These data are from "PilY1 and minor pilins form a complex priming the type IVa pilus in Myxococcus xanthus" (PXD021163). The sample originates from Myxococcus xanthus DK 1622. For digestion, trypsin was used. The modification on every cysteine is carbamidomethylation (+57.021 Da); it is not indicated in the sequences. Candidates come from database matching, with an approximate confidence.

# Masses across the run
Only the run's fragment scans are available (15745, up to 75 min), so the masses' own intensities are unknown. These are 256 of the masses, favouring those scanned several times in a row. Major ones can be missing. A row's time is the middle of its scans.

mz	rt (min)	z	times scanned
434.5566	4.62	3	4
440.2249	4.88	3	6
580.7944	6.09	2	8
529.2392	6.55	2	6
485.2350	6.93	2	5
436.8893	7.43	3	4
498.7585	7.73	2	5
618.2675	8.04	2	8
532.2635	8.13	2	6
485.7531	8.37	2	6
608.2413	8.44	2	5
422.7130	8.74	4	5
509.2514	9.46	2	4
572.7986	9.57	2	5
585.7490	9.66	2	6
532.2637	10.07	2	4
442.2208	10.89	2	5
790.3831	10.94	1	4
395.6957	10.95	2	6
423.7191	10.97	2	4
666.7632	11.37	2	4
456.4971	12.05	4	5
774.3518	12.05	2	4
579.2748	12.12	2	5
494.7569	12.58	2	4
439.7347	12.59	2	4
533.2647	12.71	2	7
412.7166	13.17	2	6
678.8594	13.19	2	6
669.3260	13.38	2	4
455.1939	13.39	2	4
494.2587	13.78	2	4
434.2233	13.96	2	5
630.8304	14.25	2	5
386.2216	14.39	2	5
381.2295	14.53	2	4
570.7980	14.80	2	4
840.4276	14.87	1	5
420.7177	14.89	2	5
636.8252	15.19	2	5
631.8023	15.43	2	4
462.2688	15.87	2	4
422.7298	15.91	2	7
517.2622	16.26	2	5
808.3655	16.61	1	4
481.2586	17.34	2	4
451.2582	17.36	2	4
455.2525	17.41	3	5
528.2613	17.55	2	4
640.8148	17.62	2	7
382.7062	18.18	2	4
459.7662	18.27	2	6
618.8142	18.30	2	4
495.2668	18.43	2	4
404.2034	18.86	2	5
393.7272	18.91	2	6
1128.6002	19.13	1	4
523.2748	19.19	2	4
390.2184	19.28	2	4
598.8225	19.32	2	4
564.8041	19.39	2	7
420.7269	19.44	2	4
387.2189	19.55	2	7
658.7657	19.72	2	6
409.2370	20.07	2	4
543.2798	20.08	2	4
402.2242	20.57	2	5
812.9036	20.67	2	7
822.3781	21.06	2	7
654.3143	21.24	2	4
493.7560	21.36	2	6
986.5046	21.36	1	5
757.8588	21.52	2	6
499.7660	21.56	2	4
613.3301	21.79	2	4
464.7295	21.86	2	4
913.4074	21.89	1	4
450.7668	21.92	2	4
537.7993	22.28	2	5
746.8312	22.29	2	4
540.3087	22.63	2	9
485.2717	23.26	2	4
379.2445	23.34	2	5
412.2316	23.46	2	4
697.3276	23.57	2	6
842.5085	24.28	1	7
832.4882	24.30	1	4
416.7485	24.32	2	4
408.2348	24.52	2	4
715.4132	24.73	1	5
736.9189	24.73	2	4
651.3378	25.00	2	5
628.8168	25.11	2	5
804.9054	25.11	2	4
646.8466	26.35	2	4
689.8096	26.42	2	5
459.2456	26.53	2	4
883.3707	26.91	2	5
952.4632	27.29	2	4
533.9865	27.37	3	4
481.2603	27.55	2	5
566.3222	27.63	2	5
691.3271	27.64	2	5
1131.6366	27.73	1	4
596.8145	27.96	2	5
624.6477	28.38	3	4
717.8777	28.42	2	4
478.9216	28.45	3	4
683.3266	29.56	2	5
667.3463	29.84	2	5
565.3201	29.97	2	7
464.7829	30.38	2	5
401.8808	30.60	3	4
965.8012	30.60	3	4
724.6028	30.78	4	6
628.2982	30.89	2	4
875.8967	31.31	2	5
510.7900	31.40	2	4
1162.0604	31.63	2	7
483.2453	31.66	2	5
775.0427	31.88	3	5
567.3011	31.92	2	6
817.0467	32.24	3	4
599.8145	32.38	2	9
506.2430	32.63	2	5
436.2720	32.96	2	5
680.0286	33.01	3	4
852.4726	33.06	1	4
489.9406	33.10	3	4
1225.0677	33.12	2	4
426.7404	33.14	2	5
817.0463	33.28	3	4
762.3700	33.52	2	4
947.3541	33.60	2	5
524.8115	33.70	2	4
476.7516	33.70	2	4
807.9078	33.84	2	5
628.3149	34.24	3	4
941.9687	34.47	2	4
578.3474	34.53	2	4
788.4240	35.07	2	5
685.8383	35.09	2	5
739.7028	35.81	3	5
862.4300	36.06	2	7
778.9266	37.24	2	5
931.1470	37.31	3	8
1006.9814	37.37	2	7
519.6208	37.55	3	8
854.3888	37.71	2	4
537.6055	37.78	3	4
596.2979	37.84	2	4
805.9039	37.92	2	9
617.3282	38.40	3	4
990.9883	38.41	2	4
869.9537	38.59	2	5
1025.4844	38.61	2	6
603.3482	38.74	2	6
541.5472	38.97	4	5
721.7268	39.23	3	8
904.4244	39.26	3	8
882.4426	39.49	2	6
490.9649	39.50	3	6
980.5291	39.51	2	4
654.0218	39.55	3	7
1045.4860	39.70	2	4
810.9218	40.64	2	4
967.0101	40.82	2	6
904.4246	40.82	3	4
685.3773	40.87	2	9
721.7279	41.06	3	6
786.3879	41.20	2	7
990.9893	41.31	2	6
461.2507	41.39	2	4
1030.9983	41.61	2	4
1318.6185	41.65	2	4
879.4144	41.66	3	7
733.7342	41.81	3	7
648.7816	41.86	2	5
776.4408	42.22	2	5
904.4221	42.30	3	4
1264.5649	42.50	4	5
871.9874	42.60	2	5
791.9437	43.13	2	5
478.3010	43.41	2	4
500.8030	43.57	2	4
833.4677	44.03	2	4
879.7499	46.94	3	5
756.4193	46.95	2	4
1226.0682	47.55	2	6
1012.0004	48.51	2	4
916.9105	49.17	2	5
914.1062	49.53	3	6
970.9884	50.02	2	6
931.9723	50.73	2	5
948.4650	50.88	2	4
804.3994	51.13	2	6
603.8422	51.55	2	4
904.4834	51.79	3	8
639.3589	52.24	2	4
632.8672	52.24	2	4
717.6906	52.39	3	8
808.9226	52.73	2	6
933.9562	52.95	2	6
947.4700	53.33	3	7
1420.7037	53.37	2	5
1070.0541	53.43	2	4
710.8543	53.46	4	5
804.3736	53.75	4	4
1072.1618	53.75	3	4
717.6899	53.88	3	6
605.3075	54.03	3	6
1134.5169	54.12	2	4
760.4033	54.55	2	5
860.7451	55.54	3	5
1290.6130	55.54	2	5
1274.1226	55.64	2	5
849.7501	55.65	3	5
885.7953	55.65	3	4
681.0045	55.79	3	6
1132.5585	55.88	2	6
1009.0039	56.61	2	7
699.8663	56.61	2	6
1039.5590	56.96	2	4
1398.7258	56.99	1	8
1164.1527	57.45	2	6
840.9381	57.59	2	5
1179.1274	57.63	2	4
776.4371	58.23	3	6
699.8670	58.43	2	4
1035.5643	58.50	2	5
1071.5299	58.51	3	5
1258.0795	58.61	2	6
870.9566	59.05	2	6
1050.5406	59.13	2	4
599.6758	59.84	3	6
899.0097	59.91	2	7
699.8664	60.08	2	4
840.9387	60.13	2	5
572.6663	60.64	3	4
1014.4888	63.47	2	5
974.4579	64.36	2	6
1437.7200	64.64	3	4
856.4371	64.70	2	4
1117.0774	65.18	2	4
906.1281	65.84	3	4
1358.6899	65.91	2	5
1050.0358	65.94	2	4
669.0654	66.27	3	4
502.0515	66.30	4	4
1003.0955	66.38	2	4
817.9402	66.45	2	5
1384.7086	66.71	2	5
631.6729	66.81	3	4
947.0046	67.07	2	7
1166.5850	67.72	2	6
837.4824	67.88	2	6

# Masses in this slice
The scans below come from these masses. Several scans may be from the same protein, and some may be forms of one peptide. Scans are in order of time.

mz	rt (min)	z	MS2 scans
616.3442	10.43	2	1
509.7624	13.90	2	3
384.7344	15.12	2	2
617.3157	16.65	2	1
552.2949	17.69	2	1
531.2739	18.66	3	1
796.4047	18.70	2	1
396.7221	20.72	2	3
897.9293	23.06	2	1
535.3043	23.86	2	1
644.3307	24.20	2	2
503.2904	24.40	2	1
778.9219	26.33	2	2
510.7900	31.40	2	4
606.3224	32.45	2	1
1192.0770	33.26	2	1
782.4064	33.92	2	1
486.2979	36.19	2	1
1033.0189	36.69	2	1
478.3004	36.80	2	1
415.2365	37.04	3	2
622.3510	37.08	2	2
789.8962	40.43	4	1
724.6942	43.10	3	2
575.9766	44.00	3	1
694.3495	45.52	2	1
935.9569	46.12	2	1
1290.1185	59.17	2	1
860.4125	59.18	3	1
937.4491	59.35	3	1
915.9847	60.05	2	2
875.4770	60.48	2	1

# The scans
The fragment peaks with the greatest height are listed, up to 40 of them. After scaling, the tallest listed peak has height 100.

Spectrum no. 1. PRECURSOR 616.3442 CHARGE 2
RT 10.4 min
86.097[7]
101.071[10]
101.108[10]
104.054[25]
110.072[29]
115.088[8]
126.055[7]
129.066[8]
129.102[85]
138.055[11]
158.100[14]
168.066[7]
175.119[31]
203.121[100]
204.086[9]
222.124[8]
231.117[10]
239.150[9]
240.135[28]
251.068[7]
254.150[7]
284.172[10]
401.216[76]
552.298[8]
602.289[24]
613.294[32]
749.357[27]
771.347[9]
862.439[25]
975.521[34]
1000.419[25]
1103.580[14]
Putative peptide: KQILFSSGSHK - 99%
Fragment assignments: 86.10 -> immonium L/I | 101.07 -> immonium Q | 101.11 -> a1 | 110.07 -> immonium H | 129.10 -> y1-H2O | 239.15 -> b2-H2O | 240.14 -> b2-NH3 | 284.17 -> y2 | 552.30 -> y10++ | 602.29 -> y6 | 749.36 -> y7 | 862.44 -> y8 | 975.52 -> y9 | 1103.58 -> y10

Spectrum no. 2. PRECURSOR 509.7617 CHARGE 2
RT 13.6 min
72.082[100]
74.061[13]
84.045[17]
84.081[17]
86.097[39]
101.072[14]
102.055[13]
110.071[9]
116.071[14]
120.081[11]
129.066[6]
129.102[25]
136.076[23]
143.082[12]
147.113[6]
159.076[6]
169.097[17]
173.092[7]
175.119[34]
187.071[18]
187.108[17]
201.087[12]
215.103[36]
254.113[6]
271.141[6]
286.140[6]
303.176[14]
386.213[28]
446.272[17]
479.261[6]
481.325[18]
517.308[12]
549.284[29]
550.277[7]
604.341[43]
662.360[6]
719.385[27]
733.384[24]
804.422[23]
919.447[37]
Putative peptide: VDAESASALR - 99%
Fragment assignments: 72.08 -> immonium V | 84.05 -> immonium E-H2O | 86.10 -> immonium L/I | 102.06 -> immonium E | 159.08 -> SA internal | 173.09 -> AE-CO internal | 175.12 -> y1 | 187.07 -> DA internal | 187.11 -> a2 | 201.09 -> AE internal | 215.10 -> b2 | 286.14 -> b3 | 446.27 -> y4 | 517.31 -> y5 | 604.34 -> y6 | 733.38 -> y7 | 804.42 -> y8 | 919.45 -> y9

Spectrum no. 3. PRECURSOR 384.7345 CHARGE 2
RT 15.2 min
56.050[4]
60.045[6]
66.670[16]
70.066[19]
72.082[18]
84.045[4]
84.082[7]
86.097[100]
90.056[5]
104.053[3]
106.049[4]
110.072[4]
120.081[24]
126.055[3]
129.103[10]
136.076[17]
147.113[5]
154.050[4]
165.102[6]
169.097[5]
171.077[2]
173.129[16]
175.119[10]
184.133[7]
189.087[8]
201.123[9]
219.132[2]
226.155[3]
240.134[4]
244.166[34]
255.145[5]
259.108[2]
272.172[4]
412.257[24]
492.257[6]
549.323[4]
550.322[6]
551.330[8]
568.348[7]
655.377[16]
Putative peptide: LSGVPAPK - 99%
Fragment assignments: 60.05 -> immonium S | 70.07 -> immonium P | 72.08 -> immonium V | 84.08 -> immonium K-NH3 | 86.10 -> immonium L/I | 129.10 -> y1-H2O | 147.11 -> y1 | 169.10 -> PA internal | 173.13 -> a2 | 201.12 -> b2 | 226.16 -> y2-H2O | 240.13 -> b3-H2O | 244.17 -> y2 | 412.26 -> y4 | 568.35 -> y6 | 655.38 -> y7

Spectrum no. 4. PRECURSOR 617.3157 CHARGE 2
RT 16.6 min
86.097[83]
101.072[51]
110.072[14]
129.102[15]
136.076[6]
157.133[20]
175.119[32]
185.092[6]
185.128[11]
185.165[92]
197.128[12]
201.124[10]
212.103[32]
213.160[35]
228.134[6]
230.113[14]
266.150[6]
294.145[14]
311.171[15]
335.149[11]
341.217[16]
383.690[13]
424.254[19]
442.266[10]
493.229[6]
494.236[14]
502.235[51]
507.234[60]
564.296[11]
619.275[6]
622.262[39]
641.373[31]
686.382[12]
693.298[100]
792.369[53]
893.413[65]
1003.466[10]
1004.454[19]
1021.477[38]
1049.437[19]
Putative peptide: LVQTVADATCR - 99%
Fragment assignments: 86.10 -> immonium L/I | 101.07 -> immonium Q | 175.12 -> y1 | 185.17 -> a2 | 201.12 -> TV internal | 212.10 -> QT-H2O internal | 213.16 -> b2 | 228.13 -> VQ internal | 230.11 -> QT internal | 335.15 -> y2 | 341.22 -> b3 | 424.25 -> b4-H2O | 442.27 -> b4 | 502.24 -> y9-H2O++ | 507.23 -> y4 | 622.26 -> y5 | 693.30 -> y6 | 792.37 -> y7 | 893.41 -> y8 | 1003.47 -> y9-H2O | 1004.45 -> y9-NH3 | 1021.48 -> y9

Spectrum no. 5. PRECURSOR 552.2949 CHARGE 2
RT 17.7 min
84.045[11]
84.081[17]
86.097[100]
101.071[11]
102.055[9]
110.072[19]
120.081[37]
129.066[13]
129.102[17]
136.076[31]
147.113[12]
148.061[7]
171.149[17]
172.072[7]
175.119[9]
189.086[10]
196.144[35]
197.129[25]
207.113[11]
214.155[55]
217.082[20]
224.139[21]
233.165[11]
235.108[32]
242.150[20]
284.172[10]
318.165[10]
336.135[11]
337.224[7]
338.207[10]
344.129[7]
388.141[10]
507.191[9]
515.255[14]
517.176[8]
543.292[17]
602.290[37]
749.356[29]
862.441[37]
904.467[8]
Compared with scan 1, the neutral mass is about 128.10 Da lighter. Shared peaks include that scan's y2, y6, y7 and y8.
Putative peptide: QILFSSGSHK - 99%
Fragment assignments: 84.05 -> immonium Q-NH3 | 84.08 -> immonium K-NH3 | 86.10 -> immonium L/I | 101.07 -> a1 | 110.07 -> immonium H | 120.08 -> immonium F | 129.10 -> y1-H2O | 147.11 -> y1 | 207.11 -> FS-CO internal | 214.16 -> a2 | 224.14 -> b2-H2O | 235.11 -> FS internal | 242.15 -> b2 | 284.17 -> y2 | 337.22 -> b3-H2O | 338.21 -> b3-NH3 | 515.26 -> y5 | 543.29 -> p-H2O++ | 602.29 -> y6 | 749.36 -> y7 | 862.44 -> y8

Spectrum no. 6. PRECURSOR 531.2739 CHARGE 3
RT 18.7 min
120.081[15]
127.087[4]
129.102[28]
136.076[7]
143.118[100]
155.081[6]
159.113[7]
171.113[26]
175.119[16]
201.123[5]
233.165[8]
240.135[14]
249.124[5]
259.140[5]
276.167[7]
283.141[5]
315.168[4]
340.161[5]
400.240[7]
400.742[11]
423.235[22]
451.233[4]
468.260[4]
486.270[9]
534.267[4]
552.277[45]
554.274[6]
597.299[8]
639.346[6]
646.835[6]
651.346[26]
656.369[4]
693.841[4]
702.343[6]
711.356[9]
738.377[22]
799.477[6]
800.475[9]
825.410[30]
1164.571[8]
Putative peptide: GIEKGPGQSSVEFTR - 99%
Fragment assignments: 120.08 -> immonium F | 127.09 -> GP-CO internal | 143.12 -> a2 | 155.08 -> GP internal | 171.11 -> b2 | 175.12 -> y1 | 249.12 -> FT internal | 259.14 -> y2-NH3 | 276.17 -> y2 | 283.14 -> PGQ internal | 315.17 -> EKG internal | 340.16 -> GPGQ internal | 423.24 -> y3 | 534.27 -> y4-H2O | 552.28 -> y4 | 554.27 -> y10++ | 639.35 -> b7 | 646.84 -> y12++ | 651.35 -> y5 | 702.34 -> y13-H2O++ | 711.36 -> y13++ | 738.38 -> y6 | 825.41 -> y7 | 1164.57 -> y11

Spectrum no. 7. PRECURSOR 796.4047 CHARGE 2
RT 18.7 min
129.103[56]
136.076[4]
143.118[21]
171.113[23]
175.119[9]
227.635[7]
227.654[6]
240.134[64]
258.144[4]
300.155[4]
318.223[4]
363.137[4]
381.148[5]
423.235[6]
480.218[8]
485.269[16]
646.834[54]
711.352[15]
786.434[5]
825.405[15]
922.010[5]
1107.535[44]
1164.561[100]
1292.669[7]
Same neutral mass as scan 6, in a different charge state and at about the same time. The peaks in common include scan 6's b2, y1, y3, y7, y11, y12++ and y13++.
Putative peptide: GIEKGPGQSSVEFTR - 99%
Fragment assignments: 143.12 -> a2 | 171.11 -> b2 | 175.12 -> y1 | 240.13 -> EK-H2O internal | 258.14 -> EK internal | 300.16 -> b3 | 423.24 -> y3 | 485.27 -> b5 | 646.83 -> y12++ | 711.35 -> y13++ | 825.41 -> y7 | 1107.54 -> y10 | 1164.56 -> y11 | 1292.67 -> y12

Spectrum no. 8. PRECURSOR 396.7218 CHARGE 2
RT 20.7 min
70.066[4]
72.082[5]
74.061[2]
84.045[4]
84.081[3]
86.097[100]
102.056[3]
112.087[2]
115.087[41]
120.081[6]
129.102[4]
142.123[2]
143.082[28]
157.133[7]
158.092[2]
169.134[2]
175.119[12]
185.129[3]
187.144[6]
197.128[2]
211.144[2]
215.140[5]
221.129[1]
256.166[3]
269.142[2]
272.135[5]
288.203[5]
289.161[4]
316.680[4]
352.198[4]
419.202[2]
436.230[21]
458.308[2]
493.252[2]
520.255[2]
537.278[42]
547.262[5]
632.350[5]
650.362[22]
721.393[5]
Putative peptide: AALTFNR - 99%
Fragment assignments: 74.06 -> immonium T | 86.10 -> immonium L/I | 112.09 -> immonium R-NH3 | 115.09 -> a2 | 120.08 -> immonium F | 143.08 -> b2 | 157.13 -> AL-CO internal | 158.09 -> y1-NH3 | 175.12 -> y1 | 185.13 -> AL internal | 187.14 -> LT-CO internal | 197.13 -> LT-H2O internal | 215.14 -> LT internal | 256.17 -> b3 | 269.14 -> y4++ | 272.14 -> y2-NH3 | 289.16 -> y2 | 316.68 -> y5-H2O++ | 352.20 -> y6-H2O++ | 419.20 -> y3-NH3 | 436.23 -> y3 | 520.26 -> y4-NH3 | 537.28 -> y4 | 632.35 -> y5-H2O | 650.36 -> y5 | 721.39 -> y6

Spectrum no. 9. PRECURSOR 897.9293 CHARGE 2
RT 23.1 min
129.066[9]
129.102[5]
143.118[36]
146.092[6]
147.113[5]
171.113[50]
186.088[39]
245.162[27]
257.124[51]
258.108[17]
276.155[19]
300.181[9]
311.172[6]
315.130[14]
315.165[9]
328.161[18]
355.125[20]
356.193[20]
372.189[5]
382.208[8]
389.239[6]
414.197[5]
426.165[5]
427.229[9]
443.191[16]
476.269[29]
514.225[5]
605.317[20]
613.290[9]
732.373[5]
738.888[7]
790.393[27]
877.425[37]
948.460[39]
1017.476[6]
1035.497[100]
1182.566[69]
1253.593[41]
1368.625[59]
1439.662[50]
Putative peptide: VAGQADAFSASGQESIEK - 99%
Fragment assignments: 129.07 -> AG internal | 129.10 -> y1-H2O | 143.12 -> a2 | 147.11 -> y1 | 171.11 -> b2 | 186.09 -> GQ internal | 257.12 -> AGQ internal | 258.11 -> QE internal | 276.16 -> y2 | 315.13 -> QAD internal | 328.16 -> AGQA internal | 356.19 -> b4 | 389.24 -> y3 | 427.23 -> b5 | 476.27 -> y4 | 605.32 -> y5 | 613.29 -> b7 | 790.39 -> y7 | 877.43 -> y8 | 948.46 -> y9 | 1017.48 -> y10-H2O | 1035.50 -> y10 | 1182.57 -> y11 | 1253.59 -> y12 | 1368.63 -> y13 | 1439.66 -> y14

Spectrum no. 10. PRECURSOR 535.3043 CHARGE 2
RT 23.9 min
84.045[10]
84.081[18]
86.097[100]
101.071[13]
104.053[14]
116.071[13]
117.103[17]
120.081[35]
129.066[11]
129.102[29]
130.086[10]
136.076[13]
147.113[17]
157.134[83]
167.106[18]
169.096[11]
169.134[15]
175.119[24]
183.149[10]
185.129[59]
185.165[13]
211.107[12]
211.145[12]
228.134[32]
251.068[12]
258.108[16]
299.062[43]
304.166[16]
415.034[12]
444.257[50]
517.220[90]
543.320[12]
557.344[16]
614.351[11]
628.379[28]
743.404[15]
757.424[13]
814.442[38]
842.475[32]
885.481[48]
Putative peptide: ALAGEALPTAR - 99%
Fragment assignments: 84.05 -> immonium E-H2O | 86.10 -> immonium L/I | 101.07 -> AG-CO internal | 129.07 -> AG internal | 157.13 -> a2 | 175.12 -> y1 | 183.15 -> LP-CO internal | 185.13 -> b2 | 211.15 -> LP internal | 258.11 -> AGE internal | 444.26 -> y4 | 557.34 -> y5 | 628.38 -> y6 | 757.42 -> y7 | 814.44 -> y8 | 885.48 -> y9

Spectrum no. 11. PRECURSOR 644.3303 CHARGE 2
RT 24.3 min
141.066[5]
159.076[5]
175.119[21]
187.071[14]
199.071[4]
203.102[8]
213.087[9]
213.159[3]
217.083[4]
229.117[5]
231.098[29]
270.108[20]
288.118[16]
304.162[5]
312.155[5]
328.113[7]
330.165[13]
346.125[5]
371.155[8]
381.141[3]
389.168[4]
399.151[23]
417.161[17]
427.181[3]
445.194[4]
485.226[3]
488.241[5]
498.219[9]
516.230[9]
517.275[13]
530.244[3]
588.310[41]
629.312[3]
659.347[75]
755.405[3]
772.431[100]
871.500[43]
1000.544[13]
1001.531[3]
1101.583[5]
Putative peptide: ADTEVLAANVER - 99%
Fragment assignments: 159.08 -> a2 | 175.12 -> y1 | 187.07 -> b2 | 199.07 -> DT-H2O internal | 203.10 -> TE-CO internal | 213.09 -> TE-H2O internal | 213.16 -> VL internal | 217.08 -> DT internal | 229.12 -> EV internal | 231.10 -> TE internal | 270.11 -> b3-H2O | 288.12 -> b3 | 304.16 -> y2 | 312.16 -> TEV-H2O internal | 328.11 -> DTE-H2O internal | 330.17 -> TEV internal | 346.13 -> DTE internal | 389.17 -> a4 | 399.15 -> b4-H2O | 417.16 -> b4 | 445.19 -> DTEV internal | 498.22 -> b5-H2O | 516.23 -> b5 | 517.28 -> y4 | 588.31 -> y5 | 629.31 -> b6 | 659.35 -> y6 | 755.41 -> y7-NH3 | 772.43 -> y7 | 871.50 -> y8 | 1000.54 -> y9 | 1101.58 -> y10

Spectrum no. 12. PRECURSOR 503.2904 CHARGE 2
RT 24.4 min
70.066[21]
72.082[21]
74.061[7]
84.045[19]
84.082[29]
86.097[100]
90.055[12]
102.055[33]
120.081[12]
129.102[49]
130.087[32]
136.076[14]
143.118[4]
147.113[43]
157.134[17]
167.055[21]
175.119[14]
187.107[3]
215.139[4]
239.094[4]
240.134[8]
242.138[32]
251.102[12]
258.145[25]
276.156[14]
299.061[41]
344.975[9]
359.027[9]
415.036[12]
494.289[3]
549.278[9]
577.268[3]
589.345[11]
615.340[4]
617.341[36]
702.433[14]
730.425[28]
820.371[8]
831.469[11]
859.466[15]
Putative peptide: REAFLLEK - 90%
Fragment assignments: 84.05 -> immonium E-H2O | 84.08 -> immonium K-NH3 | 86.10 -> immonium L/I | 102.06 -> immonium E | 120.08 -> immonium F | 129.10 -> y1-H2O | 130.09 -> y1-NH3 | 147.11 -> y1 | 258.15 -> y2-H2O | 276.16 -> y2 | 494.29 -> p-H2O++ | 589.35 -> a5 | 617.34 -> b5 | 702.43 -> a6 | 730.43 -> b6 | 831.47 -> y7-H2O | 859.47 -> b7

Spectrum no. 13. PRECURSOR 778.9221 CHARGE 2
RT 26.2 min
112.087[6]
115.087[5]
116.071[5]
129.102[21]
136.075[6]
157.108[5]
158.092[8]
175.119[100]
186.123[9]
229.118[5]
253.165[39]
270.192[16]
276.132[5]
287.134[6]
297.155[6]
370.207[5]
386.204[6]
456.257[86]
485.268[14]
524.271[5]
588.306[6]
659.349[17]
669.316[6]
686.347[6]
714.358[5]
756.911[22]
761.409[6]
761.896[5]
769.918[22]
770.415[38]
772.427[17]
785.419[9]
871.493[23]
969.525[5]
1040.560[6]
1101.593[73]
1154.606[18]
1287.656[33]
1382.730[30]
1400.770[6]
Against scan 11, this peptide measures about 269.18 Da heavier. The peaks in common include that scan's y1, y5, y6, y7, y8 and y10. Shifted by that mass: scan 11's b2 to 456.26 (b4 here), b4 to 686.35 (b6 here), b5 to 785.42 (b7 here).
Putative peptide: IRADTEVLAANVER - 99%
Fragment assignments: 112.09 -> immonium R-NH3 | 157.11 -> y1-H2O | 158.09 -> y1-NH3 | 175.12 -> y1 | 229.12 -> EV internal | 253.17 -> b2-NH3 | 270.19 -> b2 | 287.13 -> y2-NH3 | 370.21 -> LAAN internal | 386.20 -> y3-NH3 | 456.26 -> b4 | 485.27 -> b9++ | 588.31 -> y5 | 659.35 -> y6 | 669.32 -> b6-NH3 | 686.35 -> b6 | 769.92 -> p-H2O++ | 770.42 -> p-NH3++ | 772.43 -> y7 | 785.42 -> b7 | 871.49 -> y8 | 969.53 -> b9 | 1040.56 -> b10 | 1101.59 -> y10 | 1154.61 -> b11 | 1287.66 -> y12 | 1382.73 -> b13

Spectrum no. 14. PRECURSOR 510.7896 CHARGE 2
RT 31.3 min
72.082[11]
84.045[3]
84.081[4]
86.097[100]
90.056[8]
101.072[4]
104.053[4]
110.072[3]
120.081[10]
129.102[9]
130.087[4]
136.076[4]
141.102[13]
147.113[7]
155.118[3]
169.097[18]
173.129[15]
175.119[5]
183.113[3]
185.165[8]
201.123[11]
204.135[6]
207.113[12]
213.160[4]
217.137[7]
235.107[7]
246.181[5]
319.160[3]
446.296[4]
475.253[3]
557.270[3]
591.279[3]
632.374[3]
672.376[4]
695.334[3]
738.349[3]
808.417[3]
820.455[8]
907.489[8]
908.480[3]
Putative peptide: LSSTWTVVK - 99%
Fragment assignments: 72.08 -> immonium V | 84.08 -> immonium K-NH3 | 86.10 -> immonium L/I | 129.10 -> y1-H2O | 130.09 -> y1-NH3 | 147.11 -> y1 | 173.13 -> a2 | 183.11 -> b2-H2O | 201.12 -> b2 | 246.18 -> y2 | 446.30 -> y4 | 557.27 -> b5-H2O | 632.37 -> y5 | 820.46 -> y7 | 907.49 -> y8

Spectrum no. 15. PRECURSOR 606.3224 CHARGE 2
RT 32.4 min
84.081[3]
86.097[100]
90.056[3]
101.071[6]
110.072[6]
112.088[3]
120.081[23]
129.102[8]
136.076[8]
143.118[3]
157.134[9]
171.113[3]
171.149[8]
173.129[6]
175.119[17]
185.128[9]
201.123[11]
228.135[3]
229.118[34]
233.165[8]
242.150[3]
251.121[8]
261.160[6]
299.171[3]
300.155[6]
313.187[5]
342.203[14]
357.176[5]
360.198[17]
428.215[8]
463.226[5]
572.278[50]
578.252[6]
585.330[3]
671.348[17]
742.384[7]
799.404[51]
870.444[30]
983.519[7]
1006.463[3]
Putative peptide: LDLAGAVPDANR - 99%
Fragment assignments: 86.10 -> immonium L/I | 112.09 -> immonium R-NH3 | 143.12 -> AV-CO internal | 157.13 -> LA-CO internal | 171.11 -> AV internal | 175.12 -> y1 | 185.13 -> LA internal | 201.12 -> a2 | 228.14 -> GAV internal | 229.12 -> b2 | 242.15 -> LAG internal | 299.17 -> AGAV internal | 300.16 -> DLA internal | 313.19 -> LAGA internal | 342.20 -> b3 | 357.18 -> DLAG internal | 360.20 -> y3 | 572.28 -> y5 | 671.35 -> y6 | 742.38 -> y7 | 799.40 -> y8 | 870.44 -> y9 | 983.52 -> y10

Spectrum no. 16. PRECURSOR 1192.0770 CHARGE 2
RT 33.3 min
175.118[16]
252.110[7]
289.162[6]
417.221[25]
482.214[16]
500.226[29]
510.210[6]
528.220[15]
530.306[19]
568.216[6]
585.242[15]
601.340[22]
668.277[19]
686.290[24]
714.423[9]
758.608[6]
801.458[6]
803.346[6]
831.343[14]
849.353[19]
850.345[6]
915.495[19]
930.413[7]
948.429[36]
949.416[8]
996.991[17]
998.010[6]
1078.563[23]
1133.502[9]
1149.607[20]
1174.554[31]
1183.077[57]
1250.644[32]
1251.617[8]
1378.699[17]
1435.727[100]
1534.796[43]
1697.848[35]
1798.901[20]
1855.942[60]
Putative peptide: EFNHGTYVGQTAYNSLAIQNR - 99%
Fragment assignments: 175.12 -> y1 | 252.11 -> NH internal | 289.16 -> y2 | 417.22 -> y3 | 500.23 -> a4 | 510.21 -> b4-H2O | 528.22 -> b4 | 530.31 -> y4 | 568.22 -> b5-NH3 | 585.24 -> b5 | 601.34 -> y5 | 668.28 -> b6-H2O | 686.29 -> b6 | 714.42 -> y6 | 801.46 -> y7 | 831.34 -> b7-H2O | 849.35 -> b7 | 915.50 -> y8 | 930.41 -> b8-H2O | 948.43 -> b8 | 996.99 -> y18++ | 1078.56 -> y9 | 1133.50 -> b10 | 1149.61 -> y10 | 1183.08 -> p-H2O++ | 1250.64 -> y11 | 1378.70 -> y12 | 1435.73 -> y13 | 1534.80 -> y14 | 1697.85 -> y15 | 1798.90 -> y16 | 1855.94 -> y17

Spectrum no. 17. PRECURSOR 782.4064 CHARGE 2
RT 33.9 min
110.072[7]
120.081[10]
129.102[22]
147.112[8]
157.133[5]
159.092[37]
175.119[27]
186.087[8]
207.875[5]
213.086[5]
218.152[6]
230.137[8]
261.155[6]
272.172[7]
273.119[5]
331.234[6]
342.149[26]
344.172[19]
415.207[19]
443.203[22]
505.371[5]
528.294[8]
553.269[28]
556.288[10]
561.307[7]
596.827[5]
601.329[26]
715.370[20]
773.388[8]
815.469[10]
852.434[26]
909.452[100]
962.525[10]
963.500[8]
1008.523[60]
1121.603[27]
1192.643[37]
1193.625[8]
Putative peptide: GAGWALVGHNPSLER - 99%
Fragment assignments: 110.07 -> immonium H | 159.09 -> immonium W | 175.12 -> y1 | 186.09 -> b3 | 415.21 -> a5 | 443.20 -> b5 | 528.29 -> a6 | 556.29 -> b6 | 561.31 -> y10++ | 596.83 -> y11++ | 601.33 -> y5 | 715.37 -> y6 | 852.43 -> y7 | 909.45 -> y8 | 1008.52 -> y9 | 1121.60 -> y10 | 1192.64 -> y11

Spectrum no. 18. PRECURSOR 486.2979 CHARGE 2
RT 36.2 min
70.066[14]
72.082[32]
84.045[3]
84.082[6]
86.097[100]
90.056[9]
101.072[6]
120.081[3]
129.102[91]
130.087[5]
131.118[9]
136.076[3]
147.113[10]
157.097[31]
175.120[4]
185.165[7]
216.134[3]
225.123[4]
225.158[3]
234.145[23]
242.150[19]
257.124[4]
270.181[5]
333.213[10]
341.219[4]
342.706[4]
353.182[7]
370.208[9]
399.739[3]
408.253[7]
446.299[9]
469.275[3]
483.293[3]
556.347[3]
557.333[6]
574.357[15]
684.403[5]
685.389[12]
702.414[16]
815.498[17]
Putative peptide: GVLQQLVSK - 99%
Fragment assignments: 72.08 -> immonium V | 84.05 -> immonium Q-NH3 | 84.08 -> immonium K-NH3 | 86.10 -> immonium L/I | 101.07 -> immonium Q | 129.10 -> a2 | 130.09 -> y1-NH3 | 147.11 -> y1 | 157.10 -> b2 | 216.13 -> y2-H2O | 234.15 -> y2 | 242.15 -> LQ internal | 257.12 -> QQ internal | 270.18 -> b3 | 333.21 -> y3 | 341.22 -> VLQ internal | 342.71 -> y6-H2O++ | 370.21 -> LQQ internal | 399.74 -> y7-NH3++ | 408.25 -> y7++ | 446.30 -> y4 | 469.28 -> VLQQ internal | 483.29 -> LQQL internal | 556.35 -> y5-H2O | 557.33 -> y5-NH3 | 574.36 -> y5 | 684.40 -> y6-H2O | 685.39 -> y6-NH3 | 702.41 -> y6 | 815.50 -> y7

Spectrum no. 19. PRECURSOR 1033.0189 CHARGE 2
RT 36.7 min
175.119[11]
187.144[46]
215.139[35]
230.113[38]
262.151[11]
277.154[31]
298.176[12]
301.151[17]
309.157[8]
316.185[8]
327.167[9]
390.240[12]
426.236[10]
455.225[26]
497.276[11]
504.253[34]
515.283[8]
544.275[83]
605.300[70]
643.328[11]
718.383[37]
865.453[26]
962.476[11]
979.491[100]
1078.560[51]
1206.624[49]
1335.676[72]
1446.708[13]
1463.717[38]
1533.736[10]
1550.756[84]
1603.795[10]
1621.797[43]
Putative peptide: TLTQASQEQVNFLTNQSR - 99%
Fragment assignments: 175.12 -> y1 | 187.14 -> a2 | 215.14 -> b2 | 230.11 -> TQ internal | 262.15 -> y2 | 298.18 -> b3-H2O | 301.15 -> TQA internal | 316.19 -> b3 | 426.24 -> b4-H2O | 497.28 -> b5-H2O | 504.25 -> y4 | 515.28 -> b5 | 605.30 -> y5 | 718.38 -> y6 | 865.45 -> y7 | 962.48 -> y8-NH3 | 979.49 -> y8 | 1078.56 -> y9 | 1206.62 -> y10 | 1335.68 -> y11 | 1446.71 -> y12-NH3 | 1463.72 -> y12 | 1533.74 -> y13-NH3 | 1550.76 -> y13 | 1603.80 -> y14-H2O | 1621.80 -> y14

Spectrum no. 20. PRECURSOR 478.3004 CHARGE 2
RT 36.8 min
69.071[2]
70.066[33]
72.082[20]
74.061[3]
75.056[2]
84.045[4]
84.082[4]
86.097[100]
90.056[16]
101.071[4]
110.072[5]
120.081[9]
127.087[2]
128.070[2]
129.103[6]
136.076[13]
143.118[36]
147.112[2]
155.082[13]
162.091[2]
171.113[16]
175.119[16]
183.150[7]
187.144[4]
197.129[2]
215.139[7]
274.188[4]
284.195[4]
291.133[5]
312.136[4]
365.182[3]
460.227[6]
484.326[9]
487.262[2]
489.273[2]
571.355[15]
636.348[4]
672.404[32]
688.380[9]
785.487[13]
Putative peptide: GIITSPLVR - 99%
Fragment assignments: 70.07 -> immonium P | 72.08 -> immonium V | 74.06 -> immonium T | 86.10 -> immonium L/I | 143.12 -> a2 | 171.11 -> b2 | 175.12 -> y1 | 187.14 -> IT-CO internal | 197.13 -> IT-H2O internal | 215.14 -> IT internal | 274.19 -> y2 | 284.20 -> b3 | 484.33 -> y4 | 571.36 -> y5 | 672.40 -> y6 | 785.49 -> y7

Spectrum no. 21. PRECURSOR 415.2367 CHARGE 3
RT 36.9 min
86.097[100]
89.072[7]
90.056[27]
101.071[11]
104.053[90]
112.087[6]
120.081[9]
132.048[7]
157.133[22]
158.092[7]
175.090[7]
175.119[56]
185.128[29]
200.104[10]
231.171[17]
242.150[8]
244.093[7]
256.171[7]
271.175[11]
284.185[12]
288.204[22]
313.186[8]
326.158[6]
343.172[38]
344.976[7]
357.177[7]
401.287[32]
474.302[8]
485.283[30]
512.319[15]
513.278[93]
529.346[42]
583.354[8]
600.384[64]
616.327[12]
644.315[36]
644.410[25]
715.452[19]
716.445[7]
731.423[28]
Putative peptide: RADAVMAQLLR - 50% / RADAVMAQLIR - 50%
Fragment assignments for the leading candidate: 86.10 -> immonium L/I | 101.07 -> immonium Q | 104.05 -> immonium M | 112.09 -> immonium R-NH3 | 158.09 -> y1-NH3 | 175.12 -> y1 | 200.10 -> AQ internal | 242.15 -> QL internal | 271.18 -> y2-NH3 | 288.20 -> y2 | 313.19 -> AQL internal | 343.17 -> b3 | 357.18 -> ADAV internal | 401.29 -> y3 | 485.28 -> a5 | 512.32 -> y4-NH3 | 513.28 -> b5 | 529.35 -> y4 | 583.35 -> y5-NH3 | 600.38 -> y5 | 616.33 -> a6 | 644.32 -> b6 | 731.42 -> y6

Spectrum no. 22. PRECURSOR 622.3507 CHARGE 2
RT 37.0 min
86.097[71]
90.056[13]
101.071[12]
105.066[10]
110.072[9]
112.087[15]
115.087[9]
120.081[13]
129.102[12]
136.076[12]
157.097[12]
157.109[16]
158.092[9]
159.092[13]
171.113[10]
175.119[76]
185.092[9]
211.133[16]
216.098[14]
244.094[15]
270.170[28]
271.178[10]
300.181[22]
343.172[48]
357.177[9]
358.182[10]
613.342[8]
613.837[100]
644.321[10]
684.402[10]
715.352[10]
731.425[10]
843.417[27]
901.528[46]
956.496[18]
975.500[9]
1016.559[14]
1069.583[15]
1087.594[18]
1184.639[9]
Putative peptide: RADAVMAQLLR - 50% / RADAVMAQLIR - 50%
Fragment assignments for the leading candidate: 86.10 -> immonium L/I | 101.07 -> immonium Q | 112.09 -> immonium R-NH3 | 157.11 -> y1-H2O | 158.09 -> y1-NH3 | 171.11 -> AV internal | 175.12 -> y1 | 271.18 -> y2-NH3 | 343.17 -> b3 | 357.18 -> ADAV internal | 358.18 -> b7++ | 613.34 -> p-H2O++ | 613.84 -> p-NH3++ | 644.32 -> b6 | 715.35 -> b7 | 731.43 -> y6 | 843.42 -> b8 | 901.53 -> y8 | 956.50 -> b9 | 1016.56 -> y9 | 1069.58 -> b10 | 1087.59 -> y10

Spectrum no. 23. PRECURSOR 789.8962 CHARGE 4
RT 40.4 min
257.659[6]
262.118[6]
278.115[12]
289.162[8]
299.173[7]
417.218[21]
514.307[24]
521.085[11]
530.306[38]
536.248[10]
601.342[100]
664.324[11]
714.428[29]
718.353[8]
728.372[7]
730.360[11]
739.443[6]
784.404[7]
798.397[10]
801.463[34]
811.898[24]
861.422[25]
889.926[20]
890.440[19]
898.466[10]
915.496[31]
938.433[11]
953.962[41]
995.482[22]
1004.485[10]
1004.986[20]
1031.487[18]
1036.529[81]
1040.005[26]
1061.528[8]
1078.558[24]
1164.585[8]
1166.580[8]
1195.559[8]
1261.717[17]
Against scan 16, this peptide measures about 773.42 Da heavier. The peaks in common include that scan's y2, y3, y4, y5, y6, y7, y8 and y9.
Putative peptide: AALTFNREFNHGTYVGQTAYNSLAIQNR - 99%
Fragment assignments: 262.12 -> FN internal | 278.12 -> YN internal | 289.16 -> y2 | 417.22 -> y3 | 530.31 -> y4 | 601.34 -> y5 | 714.43 -> y6 | 730.36 -> b13++ | 801.46 -> y7 | 811.90 -> b14++ | 861.42 -> b15++ | 889.93 -> b16++ | 898.47 -> y8-NH3 | 915.50 -> y8 | 953.96 -> b17++ | 995.48 -> b18-H2O++ | 1004.49 -> b18++ | 1004.99 -> b18++ M+1 | 1031.49 -> b19-NH3++ | 1040.01 -> b19++ | 1061.53 -> y9-NH3 | 1078.56 -> y9 | 1164.59 -> b10

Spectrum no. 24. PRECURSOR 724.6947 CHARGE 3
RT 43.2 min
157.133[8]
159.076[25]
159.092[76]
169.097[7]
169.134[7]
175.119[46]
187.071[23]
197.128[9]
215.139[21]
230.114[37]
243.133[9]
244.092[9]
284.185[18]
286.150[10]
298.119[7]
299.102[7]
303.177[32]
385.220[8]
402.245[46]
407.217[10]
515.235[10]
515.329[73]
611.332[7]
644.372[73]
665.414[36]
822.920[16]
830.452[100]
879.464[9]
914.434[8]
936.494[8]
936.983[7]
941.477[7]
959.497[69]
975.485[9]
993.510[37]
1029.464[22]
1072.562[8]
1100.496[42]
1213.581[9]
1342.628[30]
Putative peptide: ADGGNITRDEALEWELVQR - 99%
Fragment assignments: 159.08 -> a2 | 159.09 -> immonium W | 175.12 -> y1 | 187.07 -> b2 | 197.13 -> IT-H2O internal | 215.14 -> IT internal | 243.13 -> LE internal | 244.09 -> b3 | 286.15 -> y2-NH3 | 303.18 -> y2 | 385.22 -> y3-NH3 | 402.25 -> y3 | 407.22 -> y6-NH3++ | 515.24 -> b10++ | 515.33 -> y4 | 644.37 -> y5 | 822.92 -> y13++ | 830.45 -> y6 | 879.46 -> y14++ | 936.49 -> y15++ | 941.48 -> y7-H2O | 959.50 -> y7 | 993.51 -> y17++ | 1029.46 -> b10 | 1100.50 -> b11 | 1213.58 -> b12 | 1342.63 -> b13

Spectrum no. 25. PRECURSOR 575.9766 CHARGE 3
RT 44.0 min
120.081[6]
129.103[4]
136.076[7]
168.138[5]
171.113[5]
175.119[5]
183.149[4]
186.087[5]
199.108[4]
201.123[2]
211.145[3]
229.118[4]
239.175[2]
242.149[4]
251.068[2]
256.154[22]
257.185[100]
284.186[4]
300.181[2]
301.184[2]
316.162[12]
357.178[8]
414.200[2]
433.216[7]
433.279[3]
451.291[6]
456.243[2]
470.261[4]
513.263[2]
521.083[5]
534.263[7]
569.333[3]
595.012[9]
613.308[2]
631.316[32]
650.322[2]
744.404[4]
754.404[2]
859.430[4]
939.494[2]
Putative peptide: IQDIVGQIDIPTSGGGR - 99%
Fragment assignments: 175.12 -> y1 | 242.15 -> b2 | 316.16 -> y7++ | 357.18 -> b3 | 414.20 -> GQID internal | 433.22 -> y5 | 456.24 -> QDIV internal | 470.26 -> b4 | 534.26 -> y6 | 569.33 -> b5 | 613.31 -> y7-H2O | 631.32 -> y7 | 744.40 -> y8 | 754.40 -> b7 | 859.43 -> y9

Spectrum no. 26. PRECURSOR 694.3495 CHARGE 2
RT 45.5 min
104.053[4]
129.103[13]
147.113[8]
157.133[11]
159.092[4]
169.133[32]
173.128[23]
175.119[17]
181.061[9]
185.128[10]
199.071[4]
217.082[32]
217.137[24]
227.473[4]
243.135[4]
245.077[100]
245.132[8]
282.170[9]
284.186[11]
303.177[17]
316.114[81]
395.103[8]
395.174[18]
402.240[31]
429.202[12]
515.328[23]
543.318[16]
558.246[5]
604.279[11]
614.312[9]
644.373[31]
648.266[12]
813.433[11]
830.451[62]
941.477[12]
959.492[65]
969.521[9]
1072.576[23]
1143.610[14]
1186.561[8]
Against scan 24, this peptide measures about 784.38 Da lighter. The peaks in common include scan 24's y1, y2, y3, y4, y5, y6 and y7. Moved by the same mass: that scan's b11 to 316.11 (b3 here), b12 to 429.20 (b4 here), b13 to 558.25 (b5 here).
Putative peptide: DEALEWELVQR - 99%
Fragment assignments: 157.13 -> AL-CO internal | 159.09 -> immonium W | 175.12 -> y1 | 185.13 -> AL internal | 217.08 -> a2 | 243.14 -> LE internal | 245.08 -> b2 | 303.18 -> y2 | 316.11 -> b3 | 402.24 -> y3 | 429.20 -> b4 | 515.33 -> y4 | 558.25 -> b5 | 644.37 -> y5 | 813.43 -> y6-NH3 | 830.45 -> y6 | 941.48 -> y7-H2O | 959.49 -> y7 | 1072.58 -> y8 | 1143.61 -> y9

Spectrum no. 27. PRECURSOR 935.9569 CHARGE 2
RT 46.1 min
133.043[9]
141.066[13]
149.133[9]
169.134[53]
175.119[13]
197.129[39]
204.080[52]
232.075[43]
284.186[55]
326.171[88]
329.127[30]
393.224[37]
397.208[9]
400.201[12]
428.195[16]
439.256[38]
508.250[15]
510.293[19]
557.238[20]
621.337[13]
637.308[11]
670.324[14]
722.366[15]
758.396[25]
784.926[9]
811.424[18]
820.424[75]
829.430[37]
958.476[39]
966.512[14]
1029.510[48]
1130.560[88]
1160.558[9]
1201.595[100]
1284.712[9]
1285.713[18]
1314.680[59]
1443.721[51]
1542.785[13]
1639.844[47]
Putative peptide: CAPVELATAEAHLDFAR - 99%
Fragment assignments: 133.04 -> a1 | 169.13 -> PV-CO internal | 175.12 -> y1 | 197.13 -> PV internal | 204.08 -> a2 | 232.08 -> b2 | 326.17 -> PVE internal | 329.13 -> b3 | 393.22 -> y3 | 397.21 -> APVE internal | 400.20 -> a4 | 428.20 -> b4 | 439.26 -> PVEL internal | 508.25 -> y4 | 510.29 -> PVELA internal | 557.24 -> b5 | 621.34 -> y5 | 670.32 -> b6 | 722.37 -> y13++ | 758.40 -> y6 | 811.42 -> y7-H2O | 820.42 -> y15++ | 829.43 -> y7 | 958.48 -> y8 | 1029.51 -> y9 | 1130.56 -> y10 | 1201.60 -> y11 | 1314.68 -> y12 | 1443.72 -> y13 | 1542.79 -> y14 | 1639.84 -> y15

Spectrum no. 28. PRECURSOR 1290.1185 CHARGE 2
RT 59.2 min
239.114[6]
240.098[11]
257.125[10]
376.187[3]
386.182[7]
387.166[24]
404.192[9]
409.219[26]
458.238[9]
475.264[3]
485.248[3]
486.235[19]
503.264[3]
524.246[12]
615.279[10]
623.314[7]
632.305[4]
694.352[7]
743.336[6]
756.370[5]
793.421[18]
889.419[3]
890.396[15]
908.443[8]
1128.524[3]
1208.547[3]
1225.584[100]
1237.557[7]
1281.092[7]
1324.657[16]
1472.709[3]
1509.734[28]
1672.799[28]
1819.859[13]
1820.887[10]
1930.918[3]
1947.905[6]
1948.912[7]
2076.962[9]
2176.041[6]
Putative peptide: QQFVEQFYGQVPGYDVAVDFSR - 99%
Fragment assignments: 239.11 -> b2-H2O | 240.10 -> b2-NH3 | 257.13 -> b2 | 376.19 -> FVE internal | 386.18 -> b3-H2O | 387.17 -> b3-NH3 | 404.19 -> b3 | 409.22 -> y3 | 475.26 -> a4 | 485.25 -> b4-H2O | 486.24 -> b4-NH3 | 503.26 -> b4 | 524.25 -> y4 | 615.28 -> b5-NH3 | 623.31 -> y5 | 632.31 -> b5 | 694.35 -> y6 | 743.34 -> b6-NH3 | 793.42 -> y7 | 889.42 -> b7-H2O | 890.40 -> b7-NH3 | 908.44 -> y8 | 1128.52 -> y10 | 1208.55 -> y11-NH3 | 1225.58 -> y11 | 1237.56 -> b10-H2O | 1281.09 -> p-H2O++ | 1324.66 -> y12 | 1509.73 -> y14 | 1672.80 -> y15 | 1819.86 -> y16 | 1930.92 -> y17-NH3 | 1947.91 -> y17 | 1948.91 -> y17 M+1 | 2076.96 -> y18 | 2176.04 -> y19

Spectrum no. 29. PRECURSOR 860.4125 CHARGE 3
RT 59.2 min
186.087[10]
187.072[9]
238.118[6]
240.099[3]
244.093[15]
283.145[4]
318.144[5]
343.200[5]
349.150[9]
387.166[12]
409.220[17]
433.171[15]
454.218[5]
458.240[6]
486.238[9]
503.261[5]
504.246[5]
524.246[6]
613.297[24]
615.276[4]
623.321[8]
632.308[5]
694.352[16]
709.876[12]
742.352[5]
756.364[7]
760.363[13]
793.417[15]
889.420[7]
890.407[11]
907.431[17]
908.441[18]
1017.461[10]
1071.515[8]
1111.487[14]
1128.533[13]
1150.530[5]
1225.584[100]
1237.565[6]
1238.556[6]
The same neutral mass as scan 28, at another charge and at about the same time. Shared peaks include scan 28's y3, y4, y5, y6, y7, y8, y10 and y11.
Putative peptide: QQFVEQFYGQVPGYDVAVDFSR - 99%
Fragment assignments: 186.09 -> GQ internal | 240.10 -> b2-NH3 | 318.14 -> PGY internal | 349.15 -> YGQ internal | 387.17 -> b3-NH3 | 409.22 -> y3 | 433.17 -> PGYD internal | 486.24 -> b4-NH3 | 503.26 -> b4 | 504.25 -> QFVE internal | 524.25 -> y4 | 613.30 -> y11++ | 615.28 -> b5-NH3 | 623.32 -> y5 | 632.31 -> b5 | 694.35 -> y6 | 742.35 -> b6-H2O | 760.36 -> b6 | 793.42 -> y7 | 889.42 -> b7-H2O | 890.41 -> b7-NH3 | 907.43 -> b7 | 908.44 -> y8 | 1071.52 -> y9 | 1128.53 -> y10 | 1225.58 -> y11 | 1237.57 -> b10-H2O | 1238.56 -> b10-NH3

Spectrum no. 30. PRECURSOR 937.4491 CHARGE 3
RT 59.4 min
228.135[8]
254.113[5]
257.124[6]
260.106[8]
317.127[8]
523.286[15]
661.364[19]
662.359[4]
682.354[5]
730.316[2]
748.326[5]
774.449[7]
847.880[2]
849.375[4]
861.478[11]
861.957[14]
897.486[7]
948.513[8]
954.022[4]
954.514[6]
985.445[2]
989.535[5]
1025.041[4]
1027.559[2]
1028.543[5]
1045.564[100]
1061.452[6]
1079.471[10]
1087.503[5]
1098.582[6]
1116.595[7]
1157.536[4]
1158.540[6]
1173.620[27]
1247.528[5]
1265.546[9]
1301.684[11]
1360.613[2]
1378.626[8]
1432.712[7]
Putative peptide: AGQSGFEATTEWLMQGAPSSLGTTQVR - 90% / TGQGGFEATTEWLMQGAPSSLGTTQVR - 10%
Fragment assignments for the leading candidate: 228.14 -> QV internal | 257.12 -> b3 | 260.11 -> MQ internal | 317.13 -> MQG internal | 523.29 -> y10++ | 661.36 -> y6 | 730.32 -> b8-H2O | 748.33 -> b8 | 774.45 -> y7 | 849.38 -> b9 | 861.48 -> y8 | 948.51 -> y9 | 1027.56 -> y10-H2O | 1028.54 -> y10-NH3 | 1045.56 -> y10 | 1061.45 -> b11-H2O | 1079.47 -> b11 | 1098.58 -> y11-H2O | 1116.60 -> y11 | 1173.62 -> y12 | 1247.53 -> b12-H2O | 1265.55 -> b12 | 1301.68 -> y13 | 1360.61 -> b13-H2O | 1378.63 -> b13 | 1432.71 -> y14

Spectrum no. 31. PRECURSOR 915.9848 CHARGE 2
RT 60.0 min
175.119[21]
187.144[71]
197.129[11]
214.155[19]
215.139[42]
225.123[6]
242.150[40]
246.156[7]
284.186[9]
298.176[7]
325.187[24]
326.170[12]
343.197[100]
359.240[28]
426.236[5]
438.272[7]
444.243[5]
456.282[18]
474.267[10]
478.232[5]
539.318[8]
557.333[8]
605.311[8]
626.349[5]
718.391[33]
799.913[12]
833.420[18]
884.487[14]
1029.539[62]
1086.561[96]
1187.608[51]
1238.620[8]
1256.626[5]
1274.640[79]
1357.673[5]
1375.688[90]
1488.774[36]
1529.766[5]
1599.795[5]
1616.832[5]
Putative peptide: TIQLTSTGPVDLMDLAR - 99%
Fragment assignments: 175.12 -> y1 | 187.14 -> a2 | 197.13 -> b2-H2O | 214.16 -> IQ-CO internal | 215.14 -> b2 | 242.15 -> IQ internal | 246.16 -> y2 | 325.19 -> b3-H2O | 326.17 -> b3-NH3 | 343.20 -> b3 | 359.24 -> y3 | 438.27 -> b4-H2O | 456.28 -> b4 | 474.27 -> y4 | 539.32 -> b5-H2O | 557.33 -> b5 | 605.31 -> y5 | 626.35 -> b6-H2O | 718.39 -> y6 | 799.91 -> y15-H2O++ | 833.42 -> y7 | 1029.54 -> y9 | 1086.56 -> y10 | 1187.61 -> y11 | 1256.63 -> y12-H2O | 1274.64 -> y12 | 1357.67 -> y13-H2O | 1375.69 -> y13 | 1488.77 -> y14 | 1599.80 -> y15-NH3 | 1616.83 -> y15

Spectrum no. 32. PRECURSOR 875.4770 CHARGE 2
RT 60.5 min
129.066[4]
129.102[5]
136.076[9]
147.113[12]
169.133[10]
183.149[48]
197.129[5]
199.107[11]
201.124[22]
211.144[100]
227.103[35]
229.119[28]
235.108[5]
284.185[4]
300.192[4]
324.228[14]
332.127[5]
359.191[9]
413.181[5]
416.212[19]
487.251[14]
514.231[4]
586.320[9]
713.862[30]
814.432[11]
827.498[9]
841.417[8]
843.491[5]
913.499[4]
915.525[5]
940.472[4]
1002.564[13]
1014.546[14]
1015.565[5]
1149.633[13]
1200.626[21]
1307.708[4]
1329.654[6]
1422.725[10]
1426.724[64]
Putative peptide: IPIPEWTVEVVAGPDK - 99%
Fragment assignments: 129.07 -> AG internal | 129.10 -> y1-H2O | 147.11 -> y1 | 183.15 -> a2 | 199.11 -> PE-CO internal | 201.12 -> TV internal | 211.14 -> b2 | 227.10 -> PE internal | 229.12 -> VE internal | 324.23 -> b3 | 359.19 -> y3 | 413.18 -> PEW internal | 416.21 -> y4 | 487.25 -> y5 | 514.23 -> PEWT internal | 586.32 -> y6 | 713.86 -> y13++ | 814.43 -> y8 | 913.50 -> y9 | 1014.55 -> y10 | 1200.63 -> y11 | 1426.72 -> y13

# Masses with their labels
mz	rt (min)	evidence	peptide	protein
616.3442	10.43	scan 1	KQILFSSGSHK	OmpA domain protein (Q1D1X6)
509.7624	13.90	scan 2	VDAESASALR	Lipoprotein (Q1DEJ3)
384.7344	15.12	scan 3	LSGVPAPK	NAD dependent epimerase/dehydratase family protein (Q1DC44)
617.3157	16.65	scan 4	LVQTVADATCR	gspD
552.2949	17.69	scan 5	QILFSSGSHK	OmpA domain protein (Q1D1X6)
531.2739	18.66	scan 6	GIEKGPGQSSVEFTR	Lipoprotein (Q1DEJ3)
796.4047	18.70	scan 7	GIEKGPGQSSVEFTR	Lipoprotein (Q1DEJ3)
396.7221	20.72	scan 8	AALTFNR	Lipoprotein (Q1DCM8)
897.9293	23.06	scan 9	VAGQADAFSASGQESIEK	Methyl-accepting chemotaxis protein (Q1DFW6)
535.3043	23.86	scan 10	ALAGEALPTAR	Tetratricopeptide repeat protein (Q1D3L5)
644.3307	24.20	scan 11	ADTEVLAANVER	OmpA domain protein (Q1D1X6)
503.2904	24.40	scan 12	REAFLLEK	Lipoprotein (Q1DEJ3)
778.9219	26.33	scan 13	IRADTEVLAANVER	OmpA domain protein (Q1D1X6)
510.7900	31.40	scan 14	LSSTWTVVK	NAD dependent epimerase/dehydratase family protein (Q1DC44)
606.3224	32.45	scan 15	LDLAGAVPDANR	Methyl-accepting chemotaxis protein (Q1DFW6)
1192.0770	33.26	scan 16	EFNHGTYVGQTAYNSLAIQNR	Lipoprotein (Q1DCM8)
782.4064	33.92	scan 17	GAGWALVGHNPSLER	Phosphoglycerate mutase family protein (Q1D331)
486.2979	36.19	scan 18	GVLQQLVSK	gspD
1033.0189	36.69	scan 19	TLTQASQEQVNFLTNQSR	Methyl-accepting chemotaxis protein (Q1DFW6)
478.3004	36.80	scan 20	GIITSPLVR	Phosphoglycerate mutase family protein (Q1D331)
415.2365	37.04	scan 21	RADAVMAQLLR (I or L uncertain)	OmpA domain protein (Q1D1X6)
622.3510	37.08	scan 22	RADAVMAQLLR (I or L uncertain)	OmpA domain protein (Q1D1X6)
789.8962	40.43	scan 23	AALTFNREFNHGTYVGQTAYNSLAIQNR	Lipoprotein (Q1DCM8)
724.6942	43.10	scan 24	ADGGNITRDEALEWELVQR	Lipoprotein (Q1DEJ3)
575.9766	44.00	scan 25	IQDIVGQIDIPTSGGGR	gspD
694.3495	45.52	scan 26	DEALEWELVQR	Lipoprotein (Q1DEJ3)
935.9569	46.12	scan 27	CAPVELATAEAHLDFAR	OmpA domain protein (Q1D1X6)
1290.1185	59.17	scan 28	QQFVEQFYGQVPGYDVAVDFSR	gspD
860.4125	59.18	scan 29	QQFVEQFYGQVPGYDVAVDFSR	gspD
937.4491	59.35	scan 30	AGQSGFEATTEWLMQGAPSSLGTTQVR	a variant or close relative of Lipoprotein (Q1DEJ3)
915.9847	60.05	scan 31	TIQLTSTGPVDLMDLAR	Lipoprotein (Q1CYN2)
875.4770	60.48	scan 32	IPIPEWTVEVVAGPDK	Sigma-54 dependent transcriptional regulator, Fis family (Q1D2R7)

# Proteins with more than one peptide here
- Scans 1, 5, 11, 13, 21, 22 and 27: 6 peptides of OmpA domain protein (MXAN_5194, Q1D1X6). These scans cover residues 31-44, 53-69, 368-378 and 426-436 of its 476 residues.
- Scans 2, 6, 7, 12, 24, 26 and 30: 6 peptides of Lipoprotein (MXAN_0662, Q1DEJ3) or of its close relatives.
- Scans 3 and 14: 2 peptides of NAD dependent epimerase/dehydratase family protein (MXAN_1527, Q1DC44). These scans cover residues 178-186 and 243-250 of its 342 residues.
- Scans 4, 18, 25, 28 and 29: 4 peptides of General secretion pathway protein D (gspD, Q1D9E0). These scans cover residues 80-90, 187-195, 322-338 and 726-747 of its 863 residues.
- Scans 8, 16 and 23: 3 peptides of Lipoprotein (MXAN_1338, Q1DCM8). These scans cover residues 37-64 of its 145 residues.
- Scans 9, 15 and 19: 3 peptides of Methyl-accepting chemotaxis protein (MXAN_0174, Q1DFW6). These scans cover residues 91-102, 268-285 and 314-331 of its 530 residues.
- Scans 17 and 20: 2 peptides of Phosphoglycerate mutase family protein (MXAN_4780, Q1D331). These scans cover residues 52-60 and 101-115 of its 164 residues.